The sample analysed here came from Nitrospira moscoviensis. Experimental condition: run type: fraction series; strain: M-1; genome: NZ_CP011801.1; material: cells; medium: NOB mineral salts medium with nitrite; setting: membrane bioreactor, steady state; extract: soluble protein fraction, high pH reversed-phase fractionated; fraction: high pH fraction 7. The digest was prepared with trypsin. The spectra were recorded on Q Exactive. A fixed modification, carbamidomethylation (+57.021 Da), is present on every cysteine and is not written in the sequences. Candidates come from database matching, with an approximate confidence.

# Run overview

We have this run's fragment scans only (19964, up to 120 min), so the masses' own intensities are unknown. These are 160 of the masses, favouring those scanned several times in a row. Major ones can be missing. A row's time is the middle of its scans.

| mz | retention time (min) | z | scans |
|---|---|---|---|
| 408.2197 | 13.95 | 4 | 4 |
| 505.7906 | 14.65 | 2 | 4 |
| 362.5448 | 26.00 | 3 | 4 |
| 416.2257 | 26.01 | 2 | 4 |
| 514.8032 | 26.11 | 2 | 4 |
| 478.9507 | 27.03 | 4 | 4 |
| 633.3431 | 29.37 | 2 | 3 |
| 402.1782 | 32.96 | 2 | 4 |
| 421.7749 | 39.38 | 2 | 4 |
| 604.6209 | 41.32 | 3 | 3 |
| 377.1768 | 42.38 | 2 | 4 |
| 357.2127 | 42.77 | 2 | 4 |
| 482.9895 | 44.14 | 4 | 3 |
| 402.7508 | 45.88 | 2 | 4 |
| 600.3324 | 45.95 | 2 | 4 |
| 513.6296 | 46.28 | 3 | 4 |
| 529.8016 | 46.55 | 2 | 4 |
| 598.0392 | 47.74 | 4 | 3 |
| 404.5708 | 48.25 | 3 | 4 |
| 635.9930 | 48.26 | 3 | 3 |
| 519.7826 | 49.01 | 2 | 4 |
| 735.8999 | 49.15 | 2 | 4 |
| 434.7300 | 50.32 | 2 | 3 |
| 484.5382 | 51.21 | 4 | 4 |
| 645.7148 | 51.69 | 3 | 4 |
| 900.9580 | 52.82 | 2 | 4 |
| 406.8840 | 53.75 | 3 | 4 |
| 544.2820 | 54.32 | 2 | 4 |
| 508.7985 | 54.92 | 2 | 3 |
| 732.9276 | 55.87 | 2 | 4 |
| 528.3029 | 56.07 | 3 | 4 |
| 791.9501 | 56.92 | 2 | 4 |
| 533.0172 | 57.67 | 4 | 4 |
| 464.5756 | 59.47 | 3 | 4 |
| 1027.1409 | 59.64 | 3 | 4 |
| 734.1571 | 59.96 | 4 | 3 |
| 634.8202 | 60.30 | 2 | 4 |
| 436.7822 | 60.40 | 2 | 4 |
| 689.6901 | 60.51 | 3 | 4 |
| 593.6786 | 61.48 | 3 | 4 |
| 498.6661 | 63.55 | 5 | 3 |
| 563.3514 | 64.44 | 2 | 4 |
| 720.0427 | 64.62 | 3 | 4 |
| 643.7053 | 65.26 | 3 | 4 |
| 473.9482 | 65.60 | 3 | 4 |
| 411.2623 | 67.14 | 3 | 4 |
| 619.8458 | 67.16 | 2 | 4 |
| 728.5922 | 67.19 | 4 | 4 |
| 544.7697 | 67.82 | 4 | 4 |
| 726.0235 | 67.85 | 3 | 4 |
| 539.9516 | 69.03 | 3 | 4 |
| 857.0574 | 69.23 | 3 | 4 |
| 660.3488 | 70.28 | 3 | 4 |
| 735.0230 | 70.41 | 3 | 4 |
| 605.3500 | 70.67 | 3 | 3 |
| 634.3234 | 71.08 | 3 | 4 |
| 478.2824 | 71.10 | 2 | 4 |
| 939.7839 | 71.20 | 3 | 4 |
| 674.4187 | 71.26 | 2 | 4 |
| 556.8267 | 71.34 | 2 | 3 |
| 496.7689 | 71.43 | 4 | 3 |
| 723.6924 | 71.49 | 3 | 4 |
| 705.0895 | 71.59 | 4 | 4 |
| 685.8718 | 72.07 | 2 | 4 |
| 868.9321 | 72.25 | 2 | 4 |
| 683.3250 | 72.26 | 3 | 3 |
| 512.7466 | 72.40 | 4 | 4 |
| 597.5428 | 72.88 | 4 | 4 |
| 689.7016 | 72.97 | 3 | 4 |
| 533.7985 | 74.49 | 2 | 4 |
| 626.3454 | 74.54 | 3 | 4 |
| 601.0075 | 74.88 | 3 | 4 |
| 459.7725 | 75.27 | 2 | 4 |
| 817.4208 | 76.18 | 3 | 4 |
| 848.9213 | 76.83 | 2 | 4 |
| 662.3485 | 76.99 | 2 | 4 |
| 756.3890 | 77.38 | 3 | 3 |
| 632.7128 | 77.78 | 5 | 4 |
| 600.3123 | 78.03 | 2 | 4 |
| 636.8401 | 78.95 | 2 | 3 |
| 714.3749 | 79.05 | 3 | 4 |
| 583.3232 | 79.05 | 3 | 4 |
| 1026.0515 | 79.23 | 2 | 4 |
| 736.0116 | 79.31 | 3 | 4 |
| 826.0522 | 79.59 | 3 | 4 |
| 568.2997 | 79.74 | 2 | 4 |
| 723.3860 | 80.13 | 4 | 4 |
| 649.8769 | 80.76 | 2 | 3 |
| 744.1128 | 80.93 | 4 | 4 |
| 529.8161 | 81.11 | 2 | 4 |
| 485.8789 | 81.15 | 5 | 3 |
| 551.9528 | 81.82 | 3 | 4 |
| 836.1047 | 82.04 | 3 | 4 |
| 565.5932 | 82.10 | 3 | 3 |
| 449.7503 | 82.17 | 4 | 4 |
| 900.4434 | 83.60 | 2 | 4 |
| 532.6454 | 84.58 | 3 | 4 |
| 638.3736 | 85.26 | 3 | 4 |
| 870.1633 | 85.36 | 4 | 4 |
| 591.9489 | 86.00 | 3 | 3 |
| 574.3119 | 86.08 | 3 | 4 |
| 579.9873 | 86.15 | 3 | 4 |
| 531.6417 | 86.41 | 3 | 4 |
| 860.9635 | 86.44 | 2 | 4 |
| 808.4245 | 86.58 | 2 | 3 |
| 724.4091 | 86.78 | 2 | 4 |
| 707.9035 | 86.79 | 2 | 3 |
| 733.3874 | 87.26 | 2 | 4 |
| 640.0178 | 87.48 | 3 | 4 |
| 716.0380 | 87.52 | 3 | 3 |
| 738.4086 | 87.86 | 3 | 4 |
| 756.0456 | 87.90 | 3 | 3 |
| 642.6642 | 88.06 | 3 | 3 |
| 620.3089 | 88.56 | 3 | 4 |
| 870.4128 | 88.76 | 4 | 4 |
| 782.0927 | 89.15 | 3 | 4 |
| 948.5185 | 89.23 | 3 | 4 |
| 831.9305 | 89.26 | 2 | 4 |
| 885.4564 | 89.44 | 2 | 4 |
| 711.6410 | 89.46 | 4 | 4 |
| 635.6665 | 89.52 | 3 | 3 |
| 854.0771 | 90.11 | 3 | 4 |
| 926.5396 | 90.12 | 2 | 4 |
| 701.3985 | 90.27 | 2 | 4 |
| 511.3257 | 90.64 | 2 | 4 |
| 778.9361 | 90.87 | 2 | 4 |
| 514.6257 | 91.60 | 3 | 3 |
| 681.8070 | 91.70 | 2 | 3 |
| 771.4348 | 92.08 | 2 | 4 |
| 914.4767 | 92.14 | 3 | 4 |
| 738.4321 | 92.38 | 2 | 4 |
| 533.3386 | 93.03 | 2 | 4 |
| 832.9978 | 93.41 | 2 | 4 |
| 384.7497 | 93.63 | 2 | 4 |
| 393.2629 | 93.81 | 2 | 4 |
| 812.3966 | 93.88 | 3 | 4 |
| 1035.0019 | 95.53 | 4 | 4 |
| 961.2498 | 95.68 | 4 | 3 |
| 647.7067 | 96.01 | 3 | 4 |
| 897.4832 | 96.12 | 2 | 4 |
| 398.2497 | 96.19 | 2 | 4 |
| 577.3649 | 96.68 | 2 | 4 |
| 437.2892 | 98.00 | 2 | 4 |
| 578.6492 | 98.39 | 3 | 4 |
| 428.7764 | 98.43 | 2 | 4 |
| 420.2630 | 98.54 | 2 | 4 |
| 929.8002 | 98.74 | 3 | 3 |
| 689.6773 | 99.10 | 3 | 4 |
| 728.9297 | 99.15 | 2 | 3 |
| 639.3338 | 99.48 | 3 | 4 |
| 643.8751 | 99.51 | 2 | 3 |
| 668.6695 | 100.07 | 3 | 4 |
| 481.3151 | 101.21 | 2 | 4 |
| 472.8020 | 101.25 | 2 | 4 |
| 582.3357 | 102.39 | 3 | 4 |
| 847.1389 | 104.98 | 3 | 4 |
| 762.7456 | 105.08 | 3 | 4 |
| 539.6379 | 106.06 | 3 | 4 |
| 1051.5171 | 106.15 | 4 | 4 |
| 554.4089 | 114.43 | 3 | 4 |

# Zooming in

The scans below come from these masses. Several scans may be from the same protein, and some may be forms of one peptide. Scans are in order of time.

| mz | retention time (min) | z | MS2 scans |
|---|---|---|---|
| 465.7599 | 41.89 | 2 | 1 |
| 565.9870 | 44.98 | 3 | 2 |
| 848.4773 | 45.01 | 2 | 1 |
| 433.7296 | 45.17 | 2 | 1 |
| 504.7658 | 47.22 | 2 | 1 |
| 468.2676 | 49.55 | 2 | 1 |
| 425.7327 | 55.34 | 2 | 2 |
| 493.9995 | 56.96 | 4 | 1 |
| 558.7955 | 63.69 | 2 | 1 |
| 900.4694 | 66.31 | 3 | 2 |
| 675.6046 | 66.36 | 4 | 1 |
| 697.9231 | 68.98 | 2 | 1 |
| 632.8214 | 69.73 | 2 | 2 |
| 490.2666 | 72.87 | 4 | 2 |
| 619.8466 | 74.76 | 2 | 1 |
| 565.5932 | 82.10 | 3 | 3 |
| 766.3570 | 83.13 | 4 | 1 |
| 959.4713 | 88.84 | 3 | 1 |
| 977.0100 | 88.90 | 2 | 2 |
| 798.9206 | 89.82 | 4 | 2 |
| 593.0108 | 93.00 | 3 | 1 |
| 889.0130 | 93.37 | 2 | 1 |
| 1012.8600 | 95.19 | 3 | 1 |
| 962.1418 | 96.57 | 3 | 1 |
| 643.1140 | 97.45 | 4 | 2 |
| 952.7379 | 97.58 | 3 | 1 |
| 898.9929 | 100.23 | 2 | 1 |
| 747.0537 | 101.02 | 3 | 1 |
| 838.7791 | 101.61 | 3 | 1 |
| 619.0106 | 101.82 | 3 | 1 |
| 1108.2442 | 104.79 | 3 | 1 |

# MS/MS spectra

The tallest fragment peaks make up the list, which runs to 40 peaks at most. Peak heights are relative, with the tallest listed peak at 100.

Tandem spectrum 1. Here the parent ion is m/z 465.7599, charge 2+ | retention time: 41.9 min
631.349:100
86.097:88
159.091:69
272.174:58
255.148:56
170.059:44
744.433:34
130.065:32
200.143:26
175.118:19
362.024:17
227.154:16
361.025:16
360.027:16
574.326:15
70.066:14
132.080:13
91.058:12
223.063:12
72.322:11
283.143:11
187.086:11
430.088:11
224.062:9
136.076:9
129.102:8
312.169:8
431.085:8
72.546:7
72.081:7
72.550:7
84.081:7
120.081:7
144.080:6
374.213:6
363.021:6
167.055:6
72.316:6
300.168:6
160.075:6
Annotated peaks:
immonium L/I 86.097
immonium W 159.091
y1 175.118
a2 272.174
b2 300.168
y3 374.213
y5 574.326
y6 631.349
y7 744.433
ID: WLGSLQAR [99%]
From: Uncharacterized protein (NITMOv2_2076, A0A0K2GC19)

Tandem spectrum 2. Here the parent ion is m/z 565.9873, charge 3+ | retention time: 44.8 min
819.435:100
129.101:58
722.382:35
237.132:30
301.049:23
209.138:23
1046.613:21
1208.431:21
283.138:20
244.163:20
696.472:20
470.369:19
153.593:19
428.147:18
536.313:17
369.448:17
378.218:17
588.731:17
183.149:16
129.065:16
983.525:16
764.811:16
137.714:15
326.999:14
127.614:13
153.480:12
Annotated peaks:
b2 129.065
b4-H2O 283.138
y4 536.313
y6 722.382
y7 819.435
y9 1046.613
ID: AGATIHVVKPGETLFR [90%]
From: LysM domain-containing protein (NITMOv2_2298, A0A0K2GCW8)

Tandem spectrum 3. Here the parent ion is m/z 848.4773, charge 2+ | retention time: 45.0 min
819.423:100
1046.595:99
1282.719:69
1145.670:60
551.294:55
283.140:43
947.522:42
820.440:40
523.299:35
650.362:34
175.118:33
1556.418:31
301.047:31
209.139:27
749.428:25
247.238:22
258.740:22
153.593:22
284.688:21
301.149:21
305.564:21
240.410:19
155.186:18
Annotated peaks:
y1 175.118
b4-H2O 283.140
b4 301.149
a6 523.299
b6 551.294
b7 650.362
b8 749.428
y7 819.423
y8 947.522
y9 1046.595
y10 1145.670
y11 1282.719
ID: AGATIHVVKPGETLFR [90%]
From: LysM domain-containing protein (NITMOv2_2298, A0A0K2GCW8)

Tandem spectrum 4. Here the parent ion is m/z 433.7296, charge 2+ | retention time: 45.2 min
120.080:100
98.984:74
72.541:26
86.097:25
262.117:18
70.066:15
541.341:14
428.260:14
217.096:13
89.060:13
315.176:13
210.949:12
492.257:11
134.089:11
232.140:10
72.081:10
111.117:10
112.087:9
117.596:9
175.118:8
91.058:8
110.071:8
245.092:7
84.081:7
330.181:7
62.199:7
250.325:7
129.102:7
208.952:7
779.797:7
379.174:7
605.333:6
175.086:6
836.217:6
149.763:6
Annotated peaks:
immonium L/I 86.097
immonium R-NH3 112.087
immonium F 120.080
y1 175.118
y2 232.140
b2-NH3 245.092
b2 262.117
y3-CH4SO 315.176
y3 379.174
y4-CH4SO 428.260
y4 492.257
y5-CH4SO 541.341
ID: FNLLM[Oxidation]GR [99%]
From: Tyrosine--tRNA ligase (tyrS, A0A0K2GCB0)

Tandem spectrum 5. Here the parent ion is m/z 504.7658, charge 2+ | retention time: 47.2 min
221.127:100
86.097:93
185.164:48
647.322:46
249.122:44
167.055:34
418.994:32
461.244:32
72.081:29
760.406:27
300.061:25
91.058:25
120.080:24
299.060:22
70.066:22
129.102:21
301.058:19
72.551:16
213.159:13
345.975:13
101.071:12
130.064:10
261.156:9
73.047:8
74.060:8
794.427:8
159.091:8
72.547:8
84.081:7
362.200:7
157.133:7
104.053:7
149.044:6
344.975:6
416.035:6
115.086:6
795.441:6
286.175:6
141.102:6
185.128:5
Annotated peaks:
a1 74.060
immonium L/I 86.097
immonium Q 101.071
immonium F 120.080
immonium W 159.091
a2 221.127
b2 249.122
y4 461.244
y5 647.322
y6 760.406
ID: TFIWTQGR [60%]
From: Uncharacterized protein (NITMOv2_4834, A0A0K2GKQ2), if the peptide is right

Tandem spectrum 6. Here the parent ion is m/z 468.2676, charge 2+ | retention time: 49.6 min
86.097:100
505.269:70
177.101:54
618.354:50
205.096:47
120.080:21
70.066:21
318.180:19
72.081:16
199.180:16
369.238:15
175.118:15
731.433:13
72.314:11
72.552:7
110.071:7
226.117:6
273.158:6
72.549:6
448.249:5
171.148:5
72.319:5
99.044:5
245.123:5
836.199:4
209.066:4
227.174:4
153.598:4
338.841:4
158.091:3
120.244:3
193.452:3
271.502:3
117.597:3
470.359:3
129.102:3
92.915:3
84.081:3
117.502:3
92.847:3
Annotated peaks:
immonium V 72.081
immonium L/I 86.097
immonium F 120.080
y1-NH3 158.091
y1 175.118
a2 177.101
int LL-CO 199.180
b2 205.096
int LL 227.174
y2-NH3 245.123
b3 318.180
y4 448.249
y5 505.269
y6 618.354
y7 731.433
ID: GFLLGSVSR [99%]
From: Putative Universal stress protein (NITMOv2_3861, A0A0K2GH07)

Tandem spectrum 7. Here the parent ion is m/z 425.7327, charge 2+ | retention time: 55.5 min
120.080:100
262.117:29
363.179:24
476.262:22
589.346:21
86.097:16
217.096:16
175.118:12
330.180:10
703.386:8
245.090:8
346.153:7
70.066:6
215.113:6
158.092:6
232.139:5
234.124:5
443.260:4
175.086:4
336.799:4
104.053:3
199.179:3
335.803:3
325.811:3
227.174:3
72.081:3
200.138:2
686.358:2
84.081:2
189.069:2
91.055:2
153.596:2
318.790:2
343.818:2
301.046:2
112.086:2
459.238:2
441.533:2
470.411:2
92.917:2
Compared with scan 4, the neutral mass is about 15.99 Da lighter. Recurring here: that scan's b2, y1 and y2. Shifted by that mass: scan 4's y3 to 363.179, y4 to 476.262.
Annotated peaks:
immonium L/I 86.097
immonium M 104.053
immonium R-NH3 112.086
immonium F 120.080
y1-NH3 158.092
y1 175.118
int MG 189.069
int LL-CO 199.179
y2-NH3 215.113
int LL 227.174
y2 232.139
a2 234.124
b2-NH3 245.090
b2 262.117
y3-NH3 346.153
y3 363.179
y4-NH3 459.238
y4 476.262
y5 589.346
y6-NH3 686.358
y6 703.386
ID: FNLLMGR [99%]
From: Tyrosine--tRNA ligase (tyrS, A0A0K2GCB0)

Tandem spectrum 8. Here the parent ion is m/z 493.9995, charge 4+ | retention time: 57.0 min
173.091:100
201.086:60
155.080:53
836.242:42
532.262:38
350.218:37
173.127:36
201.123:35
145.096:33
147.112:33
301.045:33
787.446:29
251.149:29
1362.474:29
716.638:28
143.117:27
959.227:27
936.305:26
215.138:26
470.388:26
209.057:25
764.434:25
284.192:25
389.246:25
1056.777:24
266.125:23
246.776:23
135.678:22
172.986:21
Annotated peaks: -
ID: unassigned

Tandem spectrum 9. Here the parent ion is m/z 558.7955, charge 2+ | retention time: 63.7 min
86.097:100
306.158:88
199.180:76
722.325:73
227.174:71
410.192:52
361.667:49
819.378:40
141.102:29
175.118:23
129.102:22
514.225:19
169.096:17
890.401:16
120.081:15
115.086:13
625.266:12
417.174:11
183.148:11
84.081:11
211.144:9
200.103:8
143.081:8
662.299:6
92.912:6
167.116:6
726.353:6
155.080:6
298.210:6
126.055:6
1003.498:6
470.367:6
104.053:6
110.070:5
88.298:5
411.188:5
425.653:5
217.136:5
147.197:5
Annotated peaks:
immonium L/I 86.097
immonium M 104.053
immonium F 120.081
int AP-CO 141.102
int PG 155.080
int AP 169.096
y1 175.118
a2 199.180
b2 227.174
b3 298.210
y2 306.158
y6^2+ 361.667
y7^2+ 410.192
int PGFD 417.174
int PPGFD 514.225
y5 625.266
y6 722.325
y7 819.378
y9 1003.498
ID: LLAPPGFDMR [99%]
From: Uncharacterized protein (NITMOv2_0583, A0A0K2G839)

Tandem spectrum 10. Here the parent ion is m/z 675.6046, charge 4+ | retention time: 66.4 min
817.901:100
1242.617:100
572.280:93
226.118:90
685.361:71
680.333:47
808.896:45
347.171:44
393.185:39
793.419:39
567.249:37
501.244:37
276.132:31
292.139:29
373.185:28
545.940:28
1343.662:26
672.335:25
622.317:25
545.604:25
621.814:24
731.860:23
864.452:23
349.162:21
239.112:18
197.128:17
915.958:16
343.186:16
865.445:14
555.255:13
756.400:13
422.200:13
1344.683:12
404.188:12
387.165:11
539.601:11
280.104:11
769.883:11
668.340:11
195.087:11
Annotated peaks:
int GH 195.087
int PV 197.128
int PQ 226.118
int HT 239.112
int QF 276.132
int PGH 292.139
int FQA 347.171
int PQF 373.185
int PGHT 393.185
y3 404.188
int PQFQ 501.244
y15^3+ 545.604
y15^3+ isotope 545.940
y4 567.249
int PQFQA 572.280
y11^2+ 621.814
y11^2+ isotope 622.317
b6-NH3 668.340
y12^2+ 672.335
y5 680.333
b6 685.361
y13-H2O^2+ 731.860
b7 756.400
y6 793.419
y15-H2O^2+ 808.896
y15^2+ 817.901
y7 864.452
y17^2+ 915.958
y11 1242.617
y12 1343.662
ID: LAPQFQAIPVPGHTPGSHALLYNDR [90%]
From: Metallo-beta-lactamase superfamily hydrolase (NITMOv2_0029, A0A0K2G6B3)

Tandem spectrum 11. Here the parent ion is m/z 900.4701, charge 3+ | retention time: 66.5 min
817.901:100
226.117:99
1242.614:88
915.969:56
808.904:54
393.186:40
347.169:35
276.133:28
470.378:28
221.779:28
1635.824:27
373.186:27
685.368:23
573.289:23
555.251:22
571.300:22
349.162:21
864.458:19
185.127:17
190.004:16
Same neutral mass as scan 10, at another charge and at about the same time. Shared peaks include scan 10's b6, y7, y11, y15^2+ and y17^2+.
Annotated peaks:
b2 185.127
int PQ 226.117
int QF 276.133
int FQA 347.169
int PQF 373.186
int PGHT 393.186
y10^2+ 573.289
b6 685.368
y15-H2O^2+ 808.904
y15^2+ 817.901
y7 864.458
y17^2+ 915.969
y11 1242.614
ID: LAPQFQAIPVPGHTPGSHALLYNDR [90%]
From: Metallo-beta-lactamase superfamily hydrolase (NITMOv2_0029, A0A0K2G6B3)

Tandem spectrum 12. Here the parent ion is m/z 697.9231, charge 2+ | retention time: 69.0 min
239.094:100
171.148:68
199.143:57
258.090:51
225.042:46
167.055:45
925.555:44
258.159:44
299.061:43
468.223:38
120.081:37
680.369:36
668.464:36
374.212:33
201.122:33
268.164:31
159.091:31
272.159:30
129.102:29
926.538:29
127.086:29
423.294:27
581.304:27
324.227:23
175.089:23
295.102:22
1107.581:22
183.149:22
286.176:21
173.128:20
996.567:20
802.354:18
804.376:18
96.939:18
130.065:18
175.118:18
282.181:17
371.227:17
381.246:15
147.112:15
Annotated peaks:
y1-H2O 129.102
y1 147.112
a2 171.148
b2 199.143
b3-H2O 268.164
int SLA 272.159
int LAP 282.181
b3 286.176
int PIL 324.227
int VSLA 371.227
b4-H2O 381.246
int PILV 423.294
int PCPI 468.223
int PCPIL 581.304
y6 668.464
y8 925.555
ID: VVSLAPCPILVVK [90%]
From: Putative Universal stress protein (NITMOv2_3861, A0A0K2GH07)

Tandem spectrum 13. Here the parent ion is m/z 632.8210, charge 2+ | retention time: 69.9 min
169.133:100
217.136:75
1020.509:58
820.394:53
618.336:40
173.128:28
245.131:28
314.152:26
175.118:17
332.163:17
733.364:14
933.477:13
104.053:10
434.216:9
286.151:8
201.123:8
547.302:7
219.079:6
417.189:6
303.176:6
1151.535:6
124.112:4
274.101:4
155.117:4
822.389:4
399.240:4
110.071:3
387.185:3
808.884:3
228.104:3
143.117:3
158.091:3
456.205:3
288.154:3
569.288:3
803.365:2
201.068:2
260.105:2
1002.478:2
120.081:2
Annotated peaks:
immonium M 104.053
y1-NH3 158.091
int SI-CO 173.128
y1 175.118
int MS-H2O 201.068
int SI 201.123
a2 217.136
int MS 219.079
b2 245.131
int MQ 260.105
int SDA 274.101
y2-NH3 286.151
int SIS 288.154
y2 303.176
b3-H2O 314.152
b3 332.163
int ISDA 387.185
y3-NH3 417.189
y3 434.216
y4 547.302
y5 618.336
y6 733.364
y7-NH3 803.365
y7 820.394
y8 933.477
y9 1020.509
ID: LMSISDALMQR [99%]
From: Tyrosine--tRNA ligase (tyrS, A0A0K2GCB0)

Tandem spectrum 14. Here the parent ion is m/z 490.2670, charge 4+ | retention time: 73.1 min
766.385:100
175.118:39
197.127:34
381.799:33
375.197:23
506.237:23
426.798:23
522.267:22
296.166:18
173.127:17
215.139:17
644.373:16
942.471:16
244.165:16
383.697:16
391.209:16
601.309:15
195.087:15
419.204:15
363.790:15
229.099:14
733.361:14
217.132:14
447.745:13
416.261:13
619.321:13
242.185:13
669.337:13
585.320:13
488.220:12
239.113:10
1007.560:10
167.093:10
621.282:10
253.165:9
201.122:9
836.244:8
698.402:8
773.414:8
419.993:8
Annotated peaks:
int GH-CO 167.093
int SI-CO 173.127
y1 175.118
int GH 195.087
int SI 201.122
a2 215.139
int LK 242.185
y3 375.197
y6^2+ 383.697
b4-H2O 419.204
y7^2+ 447.745
b5-H2O 506.237
y4 522.267
b6-H2O 619.321
y5 669.337
b7-H2O 733.361
y6 766.385
y8 1007.560
ID: ELGHSINTVLKPFFAER [90%]
From: Phosphoribosylaminoimidazole-succinocarboxamide synthase (purC, A0A0K2G9W0)
Probably co-isolated: IRPMSLEDLLQR, charge 3, m/z 490.94; its peaks: y3 416.261, b5 585.320, y5 644.373, b6 698.402, y6 773.414, b8 942.471

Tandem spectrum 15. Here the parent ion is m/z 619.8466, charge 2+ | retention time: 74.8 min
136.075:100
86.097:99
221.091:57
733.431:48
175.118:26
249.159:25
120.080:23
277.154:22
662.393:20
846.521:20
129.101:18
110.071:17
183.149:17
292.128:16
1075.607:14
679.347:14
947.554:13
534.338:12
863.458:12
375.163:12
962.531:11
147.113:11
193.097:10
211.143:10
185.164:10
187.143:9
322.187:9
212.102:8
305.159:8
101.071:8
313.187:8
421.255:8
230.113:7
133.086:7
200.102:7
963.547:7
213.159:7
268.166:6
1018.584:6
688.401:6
Annotated peaks:
immonium L/I 86.097
immonium Q 101.071
immonium F 120.080
immonium Y 136.075
y1 175.118
int IV-CO 185.164
a2 193.097
int AQ 200.102
int GAT-H2O 212.102
int IV 213.159
b2 221.091
int GAT 230.113
b3 292.128
y2-NH3 305.159
int LAQ 313.187
y2 322.187
b4-H2O 375.163
y3 421.255
y4 534.338
y5 662.393
y6 733.431
y7 846.521
ID: YGATLAQIVFR [99%]
From: Putative 2,5-diketo-D-gluconic acid reductase (NITMOv2_2022, A0A0K2GC65)

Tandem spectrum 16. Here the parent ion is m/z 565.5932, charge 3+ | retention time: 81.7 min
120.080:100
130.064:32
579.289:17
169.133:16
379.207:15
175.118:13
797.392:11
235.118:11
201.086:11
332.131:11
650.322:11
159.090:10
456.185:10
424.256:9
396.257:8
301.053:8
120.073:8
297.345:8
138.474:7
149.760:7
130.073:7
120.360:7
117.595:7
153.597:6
Annotated peaks:
immonium F 120.080
immonium W 159.090
y1 175.118
int AE 201.086
b2 235.118
b3-H2O 332.131
y3 379.207
y5 579.289
y6 650.322
y7 797.392
ID: HPDWNFTFAAEFGR [90%]
From: ATP-citrate lyase, beta subunit (aclB, A0A0K2G827)

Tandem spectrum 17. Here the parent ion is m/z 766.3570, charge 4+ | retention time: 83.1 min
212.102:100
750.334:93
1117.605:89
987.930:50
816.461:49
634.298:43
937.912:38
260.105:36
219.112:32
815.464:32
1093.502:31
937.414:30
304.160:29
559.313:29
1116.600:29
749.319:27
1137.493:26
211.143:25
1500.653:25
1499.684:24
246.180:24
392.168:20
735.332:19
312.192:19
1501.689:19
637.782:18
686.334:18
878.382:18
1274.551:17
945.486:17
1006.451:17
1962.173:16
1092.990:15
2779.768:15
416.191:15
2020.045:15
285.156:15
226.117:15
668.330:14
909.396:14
Annotated peaks:
b2 219.112
int QVG 285.156
int PLT 312.192
y3 392.168
int MQVG 416.191
b6 634.298
y10^2+ 637.782
y6 749.319
y12^2+ 750.334
y16^2+ 937.414
y16^2+ isotope 937.912
y17^2+ 987.930
y8 1006.451
y19^2+ 1092.990
y9 1137.493
y10 1274.551
ID: FAMQVGMLPLTGTTDPQHMKEDLECGR [90%]
From: Putative 2,5-diketo-D-gluconic acid reductase (NITMOv2_2022, A0A0K2GC65)

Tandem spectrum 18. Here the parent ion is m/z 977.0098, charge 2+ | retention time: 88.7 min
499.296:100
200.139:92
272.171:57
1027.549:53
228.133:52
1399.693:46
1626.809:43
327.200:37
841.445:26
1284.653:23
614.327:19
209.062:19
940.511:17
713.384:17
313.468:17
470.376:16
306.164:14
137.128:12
Annotated peaks:
a2 200.139
b2 228.133
y2 272.171
b3 327.200
y5 499.296
y6 614.327
y7 713.384
y8 841.445
y9 940.511
y10 1027.549
y12 1284.653
y13 1399.693
y16 1626.809
ID: NLVGGIDAWSVQVDGAVPR [99%]
From: Putative Thiosulfate sulfurtransferase GlpE (NITMOv2_4164, A0A0K2GI61)

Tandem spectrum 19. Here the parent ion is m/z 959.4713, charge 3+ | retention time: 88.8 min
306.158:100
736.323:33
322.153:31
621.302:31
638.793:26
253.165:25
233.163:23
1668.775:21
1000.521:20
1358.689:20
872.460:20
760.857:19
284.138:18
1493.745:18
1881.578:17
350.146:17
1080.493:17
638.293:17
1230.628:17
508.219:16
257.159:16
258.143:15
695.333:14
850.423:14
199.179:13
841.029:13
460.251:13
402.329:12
Annotated peaks:
a2 233.163
y2-H2O 257.159
y2-NH3 258.143
y4 460.251
b8 872.460
b9 1000.521
y10 1080.493
b11 1230.628
b12 1358.689
ID: IFATARPDQVMQYFKDDATAFNAQK [90%]
From: Phosphoribosylaminoimidazole-succinocarboxamide synthase (purC, A0A0K2G9W0)

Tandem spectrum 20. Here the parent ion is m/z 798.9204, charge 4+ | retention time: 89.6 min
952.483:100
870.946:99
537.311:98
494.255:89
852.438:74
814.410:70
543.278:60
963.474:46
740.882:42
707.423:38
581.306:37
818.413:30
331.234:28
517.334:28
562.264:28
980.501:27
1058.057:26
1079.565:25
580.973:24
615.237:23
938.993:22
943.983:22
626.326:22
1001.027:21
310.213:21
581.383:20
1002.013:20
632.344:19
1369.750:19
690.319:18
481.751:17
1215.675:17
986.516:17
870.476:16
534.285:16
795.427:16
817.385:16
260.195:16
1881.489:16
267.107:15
Annotated peaks:
y2 260.195
int HE 267.107
int PLV 310.213
y3 331.234
y9-H2O^2+ 481.751
b12^3+ 494.255
y5 517.334
b13^3+ 543.278
b4 562.264
b14^3+ 580.973
b14^3+ isotope 581.306
b5 690.319
b12^2+ 740.882
y7 795.427
b13^2+ 814.410
b6 818.413
y8 852.438
b14^2+ 870.946
b15-NH3^2+ 943.983
b15^2+ 952.483
y9-NH3 963.474
y9 980.501
b16^2+ 1001.027
y10 1079.565
ID: RFEEQKPISVHEFLYPLVQGYDSVALK [99%]
From: Tyrosine--tRNA ligase (tyrS, A0A0K2GCB0)

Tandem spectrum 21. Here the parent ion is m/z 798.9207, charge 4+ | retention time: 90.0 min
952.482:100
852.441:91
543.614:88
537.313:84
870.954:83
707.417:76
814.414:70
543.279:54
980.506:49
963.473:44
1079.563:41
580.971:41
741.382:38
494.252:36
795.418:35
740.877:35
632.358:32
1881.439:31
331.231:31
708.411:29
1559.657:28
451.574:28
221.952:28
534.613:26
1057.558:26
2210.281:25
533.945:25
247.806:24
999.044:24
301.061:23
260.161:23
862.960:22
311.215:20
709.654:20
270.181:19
The same precursor as scan 20 and at about the same time. Recurring here: scan 20's b14^2+, b14^3+, b15^2+, y3, y7, y8, y9 and y10.
Annotated peaks:
y3 331.231
b12^3+ 494.252
b13^3+ 543.279
b13^3+ isotope 543.614
b14^3+ 580.971
y6 632.358
b12^2+ 740.877
b12^2+ isotope 741.382
y7 795.418
b13^2+ 814.414
y8 852.441
b14^2+ 870.954
b15^2+ 952.482
y9-NH3 963.473
y9 980.506
b17^2+ 1057.558
y10 1079.563
ID: RFEEQKPISVHEFLYPLVQGYDSVALK [90%]
From: Tyrosine--tRNA ligase (tyrS, A0A0K2GCB0)

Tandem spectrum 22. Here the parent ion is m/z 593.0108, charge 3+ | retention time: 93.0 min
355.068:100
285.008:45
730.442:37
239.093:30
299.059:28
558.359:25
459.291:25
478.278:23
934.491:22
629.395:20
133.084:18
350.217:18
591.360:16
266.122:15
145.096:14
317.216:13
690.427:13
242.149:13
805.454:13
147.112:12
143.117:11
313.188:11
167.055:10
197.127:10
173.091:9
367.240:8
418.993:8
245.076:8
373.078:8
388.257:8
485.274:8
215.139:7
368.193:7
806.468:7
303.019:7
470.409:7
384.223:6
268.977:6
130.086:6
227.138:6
Annotated peaks:
y1-NH3 130.086
y1 147.112
int AVA 242.149
int AVAA 313.188
y3 317.216
b3 350.217
y4 388.257
y5 459.291
b4 478.278
y6 558.359
b5 591.360
y7 629.395
b6 690.427
y8 730.442
b7 805.454
b8 934.491
ID: VIHQIVDEITAVAAAVK [99%]
From: 2-dehydropantoate 2-reductase (NITMOv2_2466, A0A0K2GDD7)

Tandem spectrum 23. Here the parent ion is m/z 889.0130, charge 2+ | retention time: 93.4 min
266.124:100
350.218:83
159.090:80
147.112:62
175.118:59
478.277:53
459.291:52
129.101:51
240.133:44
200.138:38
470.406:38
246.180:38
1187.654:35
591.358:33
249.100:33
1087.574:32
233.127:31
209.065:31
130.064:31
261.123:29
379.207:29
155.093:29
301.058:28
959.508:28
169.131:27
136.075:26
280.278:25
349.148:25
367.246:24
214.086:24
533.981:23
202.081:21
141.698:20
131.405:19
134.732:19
Same neutral mass as scan 22, in a different charge state and at about the same time. Recurring here: scan 22's b3, b4, b5, y1 and y5.
Annotated peaks:
y1-H2O 129.101
y1 147.112
y2 246.180
b3 350.218
int IHQ 379.207
y5 459.291
b4 478.277
b5 591.358
ID: VIHQIVDEITAVAAAVK [90%]
From: 2-dehydropantoate 2-reductase (NITMOv2_2466, A0A0K2GDD7)

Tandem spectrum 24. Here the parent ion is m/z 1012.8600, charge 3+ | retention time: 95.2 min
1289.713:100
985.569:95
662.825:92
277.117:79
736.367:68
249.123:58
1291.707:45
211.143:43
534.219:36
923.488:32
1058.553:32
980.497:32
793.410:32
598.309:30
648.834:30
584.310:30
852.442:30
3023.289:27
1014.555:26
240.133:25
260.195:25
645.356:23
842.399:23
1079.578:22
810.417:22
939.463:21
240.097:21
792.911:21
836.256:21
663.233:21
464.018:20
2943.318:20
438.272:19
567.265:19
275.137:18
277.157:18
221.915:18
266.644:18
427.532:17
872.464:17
Relative to scan 20, this peptide measures about 156.09 Da lighter. The peaks in common include that scan's y2, y8, y9 and y10. Moved by the same mass, divided by the ion's charge: that scan's b5 to 534.219 (b4 here), b12^2+ to 662.825 (b11^2+ here), b13^2+ to 736.367 (b12^2+ here), b14^2+ to 792.911 (b13^2+ here).
Annotated peaks:
int PI 211.143
a2 249.123
y2 260.195
b2 277.117
int LY 277.157
int PLVQ 438.272
b4 534.219
b10^2+ 598.309
y12^2+ 645.356
b11^2+ 662.825
b12^2+ 736.367
b13^2+ 792.911
b13^2+ isotope 793.410
y8 852.442
b7 872.464
y9 980.497
b9 1058.553
y10 1079.578
y12 1289.713
ID: FEEQKPISVHEFLYPLVQGYDSVALK [99%]
From: Tyrosine--tRNA ligase (tyrS, A0A0K2GCB0)

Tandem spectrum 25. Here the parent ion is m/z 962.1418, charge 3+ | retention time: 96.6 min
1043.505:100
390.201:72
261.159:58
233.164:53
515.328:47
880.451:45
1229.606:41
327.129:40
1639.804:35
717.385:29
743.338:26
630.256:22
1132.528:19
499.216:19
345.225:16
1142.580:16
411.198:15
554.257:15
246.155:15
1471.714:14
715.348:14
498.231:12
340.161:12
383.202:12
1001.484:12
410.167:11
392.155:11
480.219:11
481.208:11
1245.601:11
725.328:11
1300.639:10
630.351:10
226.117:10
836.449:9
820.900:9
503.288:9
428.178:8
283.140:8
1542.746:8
Annotated peaks:
int PAG 226.117
a2 233.164
y2 246.155
b2 261.159
int PAGG 283.140
int YY 327.129
int PAGGG 340.161
y3 345.225
b3 390.201
int PAGGGA 411.198
int PGGDT 428.178
int PGGDTA 499.216
b4 503.288
y5 515.328
y6 630.351
y7 717.385
y8 880.451
b10 1001.484
y9 1043.505
b11 1132.528
y10 1142.580
y11 1229.606
b12 1245.601
y12 1300.639
y15 1471.714
y16 1542.746
y17 1639.804
ID: FIEIPGGDTAMLPAGGGASVYYSDAVVAR [99%]
From: ATP-citrate lyase, beta subunit (aclB, A0A0K2G827)

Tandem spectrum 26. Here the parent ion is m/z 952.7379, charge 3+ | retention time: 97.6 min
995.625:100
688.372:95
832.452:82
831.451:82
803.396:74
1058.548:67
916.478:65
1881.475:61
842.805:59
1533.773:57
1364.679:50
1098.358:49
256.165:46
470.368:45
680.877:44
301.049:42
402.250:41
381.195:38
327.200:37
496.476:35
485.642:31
Annotated peaks: -
ID: no confident match

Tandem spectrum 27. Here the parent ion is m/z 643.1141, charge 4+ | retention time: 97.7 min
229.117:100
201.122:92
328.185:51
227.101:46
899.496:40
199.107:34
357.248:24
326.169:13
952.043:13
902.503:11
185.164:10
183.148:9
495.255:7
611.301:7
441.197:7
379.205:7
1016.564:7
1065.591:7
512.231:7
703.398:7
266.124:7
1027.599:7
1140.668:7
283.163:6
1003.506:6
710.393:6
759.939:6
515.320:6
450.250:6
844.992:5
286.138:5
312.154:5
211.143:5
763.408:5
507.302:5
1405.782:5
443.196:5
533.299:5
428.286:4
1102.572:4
Annotated peaks:
int IP-CO 183.148
int PE-CO 199.107
a2 201.122
int IP 211.143
int PE 227.101
b2 229.117
int HQ 266.124
int VDA 286.138
int PEV 326.169
b3 328.185
y3 357.248
int IHQ 379.205
y4 428.286
int PEVD 441.197
y9^2+ 450.250
int HQLK 507.302
int PEVDA 512.231
y5 515.320
int PEVDAV 611.301
y13^2+ 703.398
y20^3+ 710.393
y14^2+ 759.939
b14-NH3^2+ 763.408
y16^2+ 844.992
y9 899.496
y17^2+ 902.503
y18^2+ 952.043
y19^2+ 1016.564
y10 1027.599
y11 1140.668
y13 1405.782
ID: DLVIPEVDAVIHQLKPGMVSAPIK [99%]
From: peptidylprolyl isomerase (NITMOv2_4628, A0A0K2GJH1)

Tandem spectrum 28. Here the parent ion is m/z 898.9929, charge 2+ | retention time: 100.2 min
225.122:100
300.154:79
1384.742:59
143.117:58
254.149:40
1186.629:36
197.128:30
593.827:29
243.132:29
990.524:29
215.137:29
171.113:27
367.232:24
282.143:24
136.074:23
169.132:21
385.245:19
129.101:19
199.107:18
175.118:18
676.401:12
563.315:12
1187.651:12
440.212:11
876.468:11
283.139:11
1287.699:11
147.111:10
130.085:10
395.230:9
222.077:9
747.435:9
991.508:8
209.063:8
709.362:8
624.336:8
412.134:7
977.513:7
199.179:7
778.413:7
Annotated peaks:
y1-H2O 129.101
y1-NH3 130.085
int LG-CO 143.117
y1 147.111
int PV-CO 169.132
int LG 171.113
int PV 197.128
int PT 199.107
a2 215.137
b2-H2O 225.122
b2 243.132
b3-H2O 282.143
b3 300.154
b4-H2O 395.230
int PVNE 440.212
y5 563.315
y11^2+ 593.827
y6 676.401
y7 747.435
y8 876.468
y9 990.524
y11 1186.629
y12 1287.699
y13 1384.742
ID: ELGIPTPVNEALTAMIK [99%]
From: 2-dehydropantoate 2-reductase (NITMOv2_2466, A0A0K2GDD7)

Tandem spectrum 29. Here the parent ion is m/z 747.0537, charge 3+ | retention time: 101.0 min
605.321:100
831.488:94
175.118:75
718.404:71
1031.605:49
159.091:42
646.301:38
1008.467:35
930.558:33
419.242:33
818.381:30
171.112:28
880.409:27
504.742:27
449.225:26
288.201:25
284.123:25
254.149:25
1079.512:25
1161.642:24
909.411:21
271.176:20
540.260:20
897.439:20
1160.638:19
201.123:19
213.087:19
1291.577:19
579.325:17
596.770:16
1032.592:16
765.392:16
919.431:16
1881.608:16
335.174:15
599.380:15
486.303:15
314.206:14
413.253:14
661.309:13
Annotated peaks:
immonium W 159.091
b2 171.112
y1 175.118
int TV 201.123
y2-NH3 271.176
y2 288.201
int TVL 314.206
int LLW 413.253
y3 419.242
b10^2+ 504.742
b11^2+ 540.260
b6 579.325
y4 605.321
b13-H2O^2+ 646.301
y5 718.404
b8 765.392
y6 831.488
b9 880.409
y7 930.558
b10 1008.467
y8 1031.605
b11 1079.512
y9 1160.638
y9 isotope 1161.642
b13-H2O 1291.577
ID: VALGHTADDQAETVLLWMLR [99%]
From: tRNA(Ile)-lysidine synthase (tilS, A0A0K2GB77)

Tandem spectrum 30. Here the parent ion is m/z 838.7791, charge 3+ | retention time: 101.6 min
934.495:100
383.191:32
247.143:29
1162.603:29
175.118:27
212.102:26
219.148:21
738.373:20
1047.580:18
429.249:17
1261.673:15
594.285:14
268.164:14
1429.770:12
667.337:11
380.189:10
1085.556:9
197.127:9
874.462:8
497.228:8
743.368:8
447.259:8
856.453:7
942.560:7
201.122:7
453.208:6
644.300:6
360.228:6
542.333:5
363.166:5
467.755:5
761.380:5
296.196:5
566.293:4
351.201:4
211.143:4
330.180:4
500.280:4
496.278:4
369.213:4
Annotated peaks:
y1 175.118
int PV 197.127
int IS 201.122
int LP 211.143
int PN 212.102
a2 219.148
b2 247.143
int PAV 268.164
b3 360.228
int PVAT 369.213
int APNP 380.189
int PAVD 383.191
b4-H2O 429.249
b4 447.259
y3 453.208
y8^2+ 467.755
int PAVDL 496.278
b5-H2O 542.333
y4 566.293
int PNPAVD 594.285
y5 667.337
y6 738.373
y16^2+ 856.453
b9 874.462
y8 934.495
y9 1047.580
b11 1085.556
y10 1162.603
y11 1261.673
y13 1429.770
ID: FVISIADGAPNPAVDLPVATLYDR [99%]
From: Phosphoribosylformylglycinamidine synthase subunit PurL (purL, A0A0K2G9U4)

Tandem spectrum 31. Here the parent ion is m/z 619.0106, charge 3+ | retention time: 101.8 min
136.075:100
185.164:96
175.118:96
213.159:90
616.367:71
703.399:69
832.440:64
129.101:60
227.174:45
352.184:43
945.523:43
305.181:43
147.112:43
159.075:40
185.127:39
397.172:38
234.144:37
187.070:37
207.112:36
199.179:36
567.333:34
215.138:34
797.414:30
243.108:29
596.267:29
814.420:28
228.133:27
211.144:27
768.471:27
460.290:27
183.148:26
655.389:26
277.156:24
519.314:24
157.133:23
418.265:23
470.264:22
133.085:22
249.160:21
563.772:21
Annotated peaks:
y1-H2O 129.101
y1 147.112
a2 159.075
b2 187.070
y2 234.144
y3 305.181
y4 418.265
y5 519.314
b6-NH3 596.267
y6 616.367
y7 703.399
b8 797.414
y8 832.440
y9 945.523
ID: DANQALLALLESPTIASK [99%]
From: Phosphoribosylformylglycinamidine synthase subunit PurL (purL, A0A0K2G9U4)

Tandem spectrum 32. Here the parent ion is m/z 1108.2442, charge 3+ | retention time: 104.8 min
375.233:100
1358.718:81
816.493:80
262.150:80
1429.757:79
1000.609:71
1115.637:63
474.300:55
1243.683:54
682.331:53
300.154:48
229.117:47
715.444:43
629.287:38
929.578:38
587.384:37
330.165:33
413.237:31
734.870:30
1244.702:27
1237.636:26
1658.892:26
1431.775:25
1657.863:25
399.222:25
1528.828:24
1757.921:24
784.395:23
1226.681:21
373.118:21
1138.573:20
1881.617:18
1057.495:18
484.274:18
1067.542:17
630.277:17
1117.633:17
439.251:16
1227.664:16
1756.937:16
Annotated peaks:
int ID 229.117
y2 262.150
int EVA 300.154
b3 330.165
int DPC 373.118
y3 375.233
int AVVE 399.222
int DIIA 413.237
int PDII 439.251
y4 474.300
y5 587.384
int PCWGK 629.287
y6 715.444
y7 816.493
y8 929.578
y9 1000.609
y10 1115.637
y11-NH3 1226.681
y11 1243.683
y12 1358.718
y13 1429.757
y14 1528.828
y15 1657.863
y16 1756.937
ID: TIDPCWGKPDIIAVVEVADQDALTQLVLSR [99%]
From: Putative Transcriptional regulator, AsnC family (Modular protein) (NITMOv2_1166, A0A0K2GAG5)

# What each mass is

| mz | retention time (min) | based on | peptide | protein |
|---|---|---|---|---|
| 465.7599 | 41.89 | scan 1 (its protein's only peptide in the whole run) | WLGSLQAR | Uncharacterized protein (A0A0K2GC19) (rests on one peptide) |
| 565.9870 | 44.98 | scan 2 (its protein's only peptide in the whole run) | AGATIHVVKPGETLFR | LysM domain-containing protein (A0A0K2GCW8) (rests on one peptide) |
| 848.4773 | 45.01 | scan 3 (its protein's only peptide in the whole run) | AGATIHVVKPGETLFR | LysM domain-containing protein (A0A0K2GCW8) (rests on one peptide) |
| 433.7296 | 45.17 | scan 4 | FNLLM[Oxidation]GR | tyrS |
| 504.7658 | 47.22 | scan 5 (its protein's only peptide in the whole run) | TFIWTQGR (uncertain) | Uncharacterized protein (A0A0K2GKQ2), if the peptide is right (rests on one peptide) |
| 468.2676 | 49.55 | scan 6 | GFLLGSVSR | Putative Universal stress protein (A0A0K2GH07) |
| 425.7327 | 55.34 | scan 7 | FNLLMGR | tyrS |
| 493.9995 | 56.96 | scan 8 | unlabelled | - |
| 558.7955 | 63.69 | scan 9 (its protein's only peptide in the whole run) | LLAPPGFDMR | Uncharacterized protein (A0A0K2G839) (rests on one peptide) |
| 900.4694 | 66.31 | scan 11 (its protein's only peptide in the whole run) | LAPQFQAIPVPGHTPGSHALLYNDR | Metallo-beta-lactamase superfamily hydrolase (A0A0K2G6B3) (rests on one peptide) |
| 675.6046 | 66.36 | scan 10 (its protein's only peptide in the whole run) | LAPQFQAIPVPGHTPGSHALLYNDR | Metallo-beta-lactamase superfamily hydrolase (A0A0K2G6B3) (rests on one peptide) |
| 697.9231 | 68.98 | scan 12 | VVSLAPCPILVVK | Putative Universal stress protein (A0A0K2GH07) |
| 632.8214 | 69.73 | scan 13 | LMSISDALMQR | tyrS |
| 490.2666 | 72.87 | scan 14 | ELGHSINTVLKPFFAER | purC |
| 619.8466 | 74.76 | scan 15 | YGATLAQIVFR | Putative 2,5-diketo-D-gluconic acid reductase (A0A0K2GC65) |
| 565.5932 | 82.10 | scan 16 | HPDWNFTFAAEFGR | aclB |
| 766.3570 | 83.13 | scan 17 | FAMQVGMLPLTGTTDPQHMKEDLECGR | Putative 2,5-diketo-D-gluconic acid reductase (A0A0K2GC65) |
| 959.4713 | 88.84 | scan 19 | IFATARPDQVMQYFKDDATAFNAQK | purC |
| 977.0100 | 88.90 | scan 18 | NLVGGIDAWSVQVDGAVPR | Putative Thiosulfate sulfurtransferase GlpE (A0A0K2GI61) |
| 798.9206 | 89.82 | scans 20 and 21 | RFEEQKPISVHEFLYPLVQGYDSVALK | tyrS |
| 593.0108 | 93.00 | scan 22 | VIHQIVDEITAVAAAVK | 2-dehydropantoate 2-reductase (A0A0K2GDD7) |
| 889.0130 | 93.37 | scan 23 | VIHQIVDEITAVAAAVK | 2-dehydropantoate 2-reductase (A0A0K2GDD7) |
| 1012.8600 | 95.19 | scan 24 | FEEQKPISVHEFLYPLVQGYDSVALK | tyrS |
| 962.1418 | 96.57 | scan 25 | FIEIPGGDTAMLPAGGGASVYYSDAVVAR | aclB |
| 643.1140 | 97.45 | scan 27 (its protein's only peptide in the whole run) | DLVIPEVDAVIHQLKPGMVSAPIK | peptidylprolyl isomerase (A0A0K2GJH1) (rests on one peptide) |
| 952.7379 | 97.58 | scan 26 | unlabelled | - |
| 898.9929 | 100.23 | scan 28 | ELGIPTPVNEALTAMIK | 2-dehydropantoate 2-reductase (A0A0K2GDD7) |
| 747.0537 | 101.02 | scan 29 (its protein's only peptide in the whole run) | VALGHTADDQAETVLLWMLR | tilS (rests on one peptide) |
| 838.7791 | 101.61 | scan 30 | FVISIADGAPNPAVDLPVATLYDR | purL |
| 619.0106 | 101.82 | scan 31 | DANQALLALLESPTIASK | purL |
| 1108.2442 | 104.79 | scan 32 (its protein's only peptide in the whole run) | TIDPCWGKPDIIAVVEVADQDALTQLVLSR | Putative Transcriptional regulator, AsnC family (Modular protein) (A0A0K2GAG5) (rests on one peptide) |

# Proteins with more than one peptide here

- Scans 4, 7, 13, 20, 21 and 24: 4 peptides of Tyrosine--tRNA ligase (tyrS, A0A0K2GCB0). These scans cover residues 159-185, 197-203 and 252-262 of its 403 residues.
- Scans 6 and 12: 2 peptides of Putative Universal stress protein (NITMOv2_3861, A0A0K2GH07). These scans cover residues 127-135 and 137-149 of its 299 residues.
- Scans 14 and 19: 2 peptides of Phosphoribosylaminoimidazole-succinocarboxamide synthase (purC, A0A0K2G9W0). These scans cover residues 16-40 and 154-170 of its 235 residues.
- Scans 15 and 17: 2 peptides of Putative 2,5-diketo-D-gluconic acid reductase (NITMOv2_2022, A0A0K2GC65). These scans cover residues 226-263 of its 279 residues.
- Scans 16 and 25: 2 peptides of ATP-citrate lyase, beta subunit (aclB, A0A0K2G827). These scans cover residues 218-231 and 253-281 of its 398 residues.
- Scans 22, 23 and 28: 2 peptides of 2-dehydropantoate 2-reductase (NITMOv2_2466, A0A0K2GDD7). These scans cover residues 215-231 and 281-297 of its 450 residues.
- Scans 30 and 31: 2 peptides of Phosphoribosylformylglycinamidine synthase subunit PurL (purL, A0A0K2G9U4). These scans cover residues 397-414 and 708-731 of its 743 residues.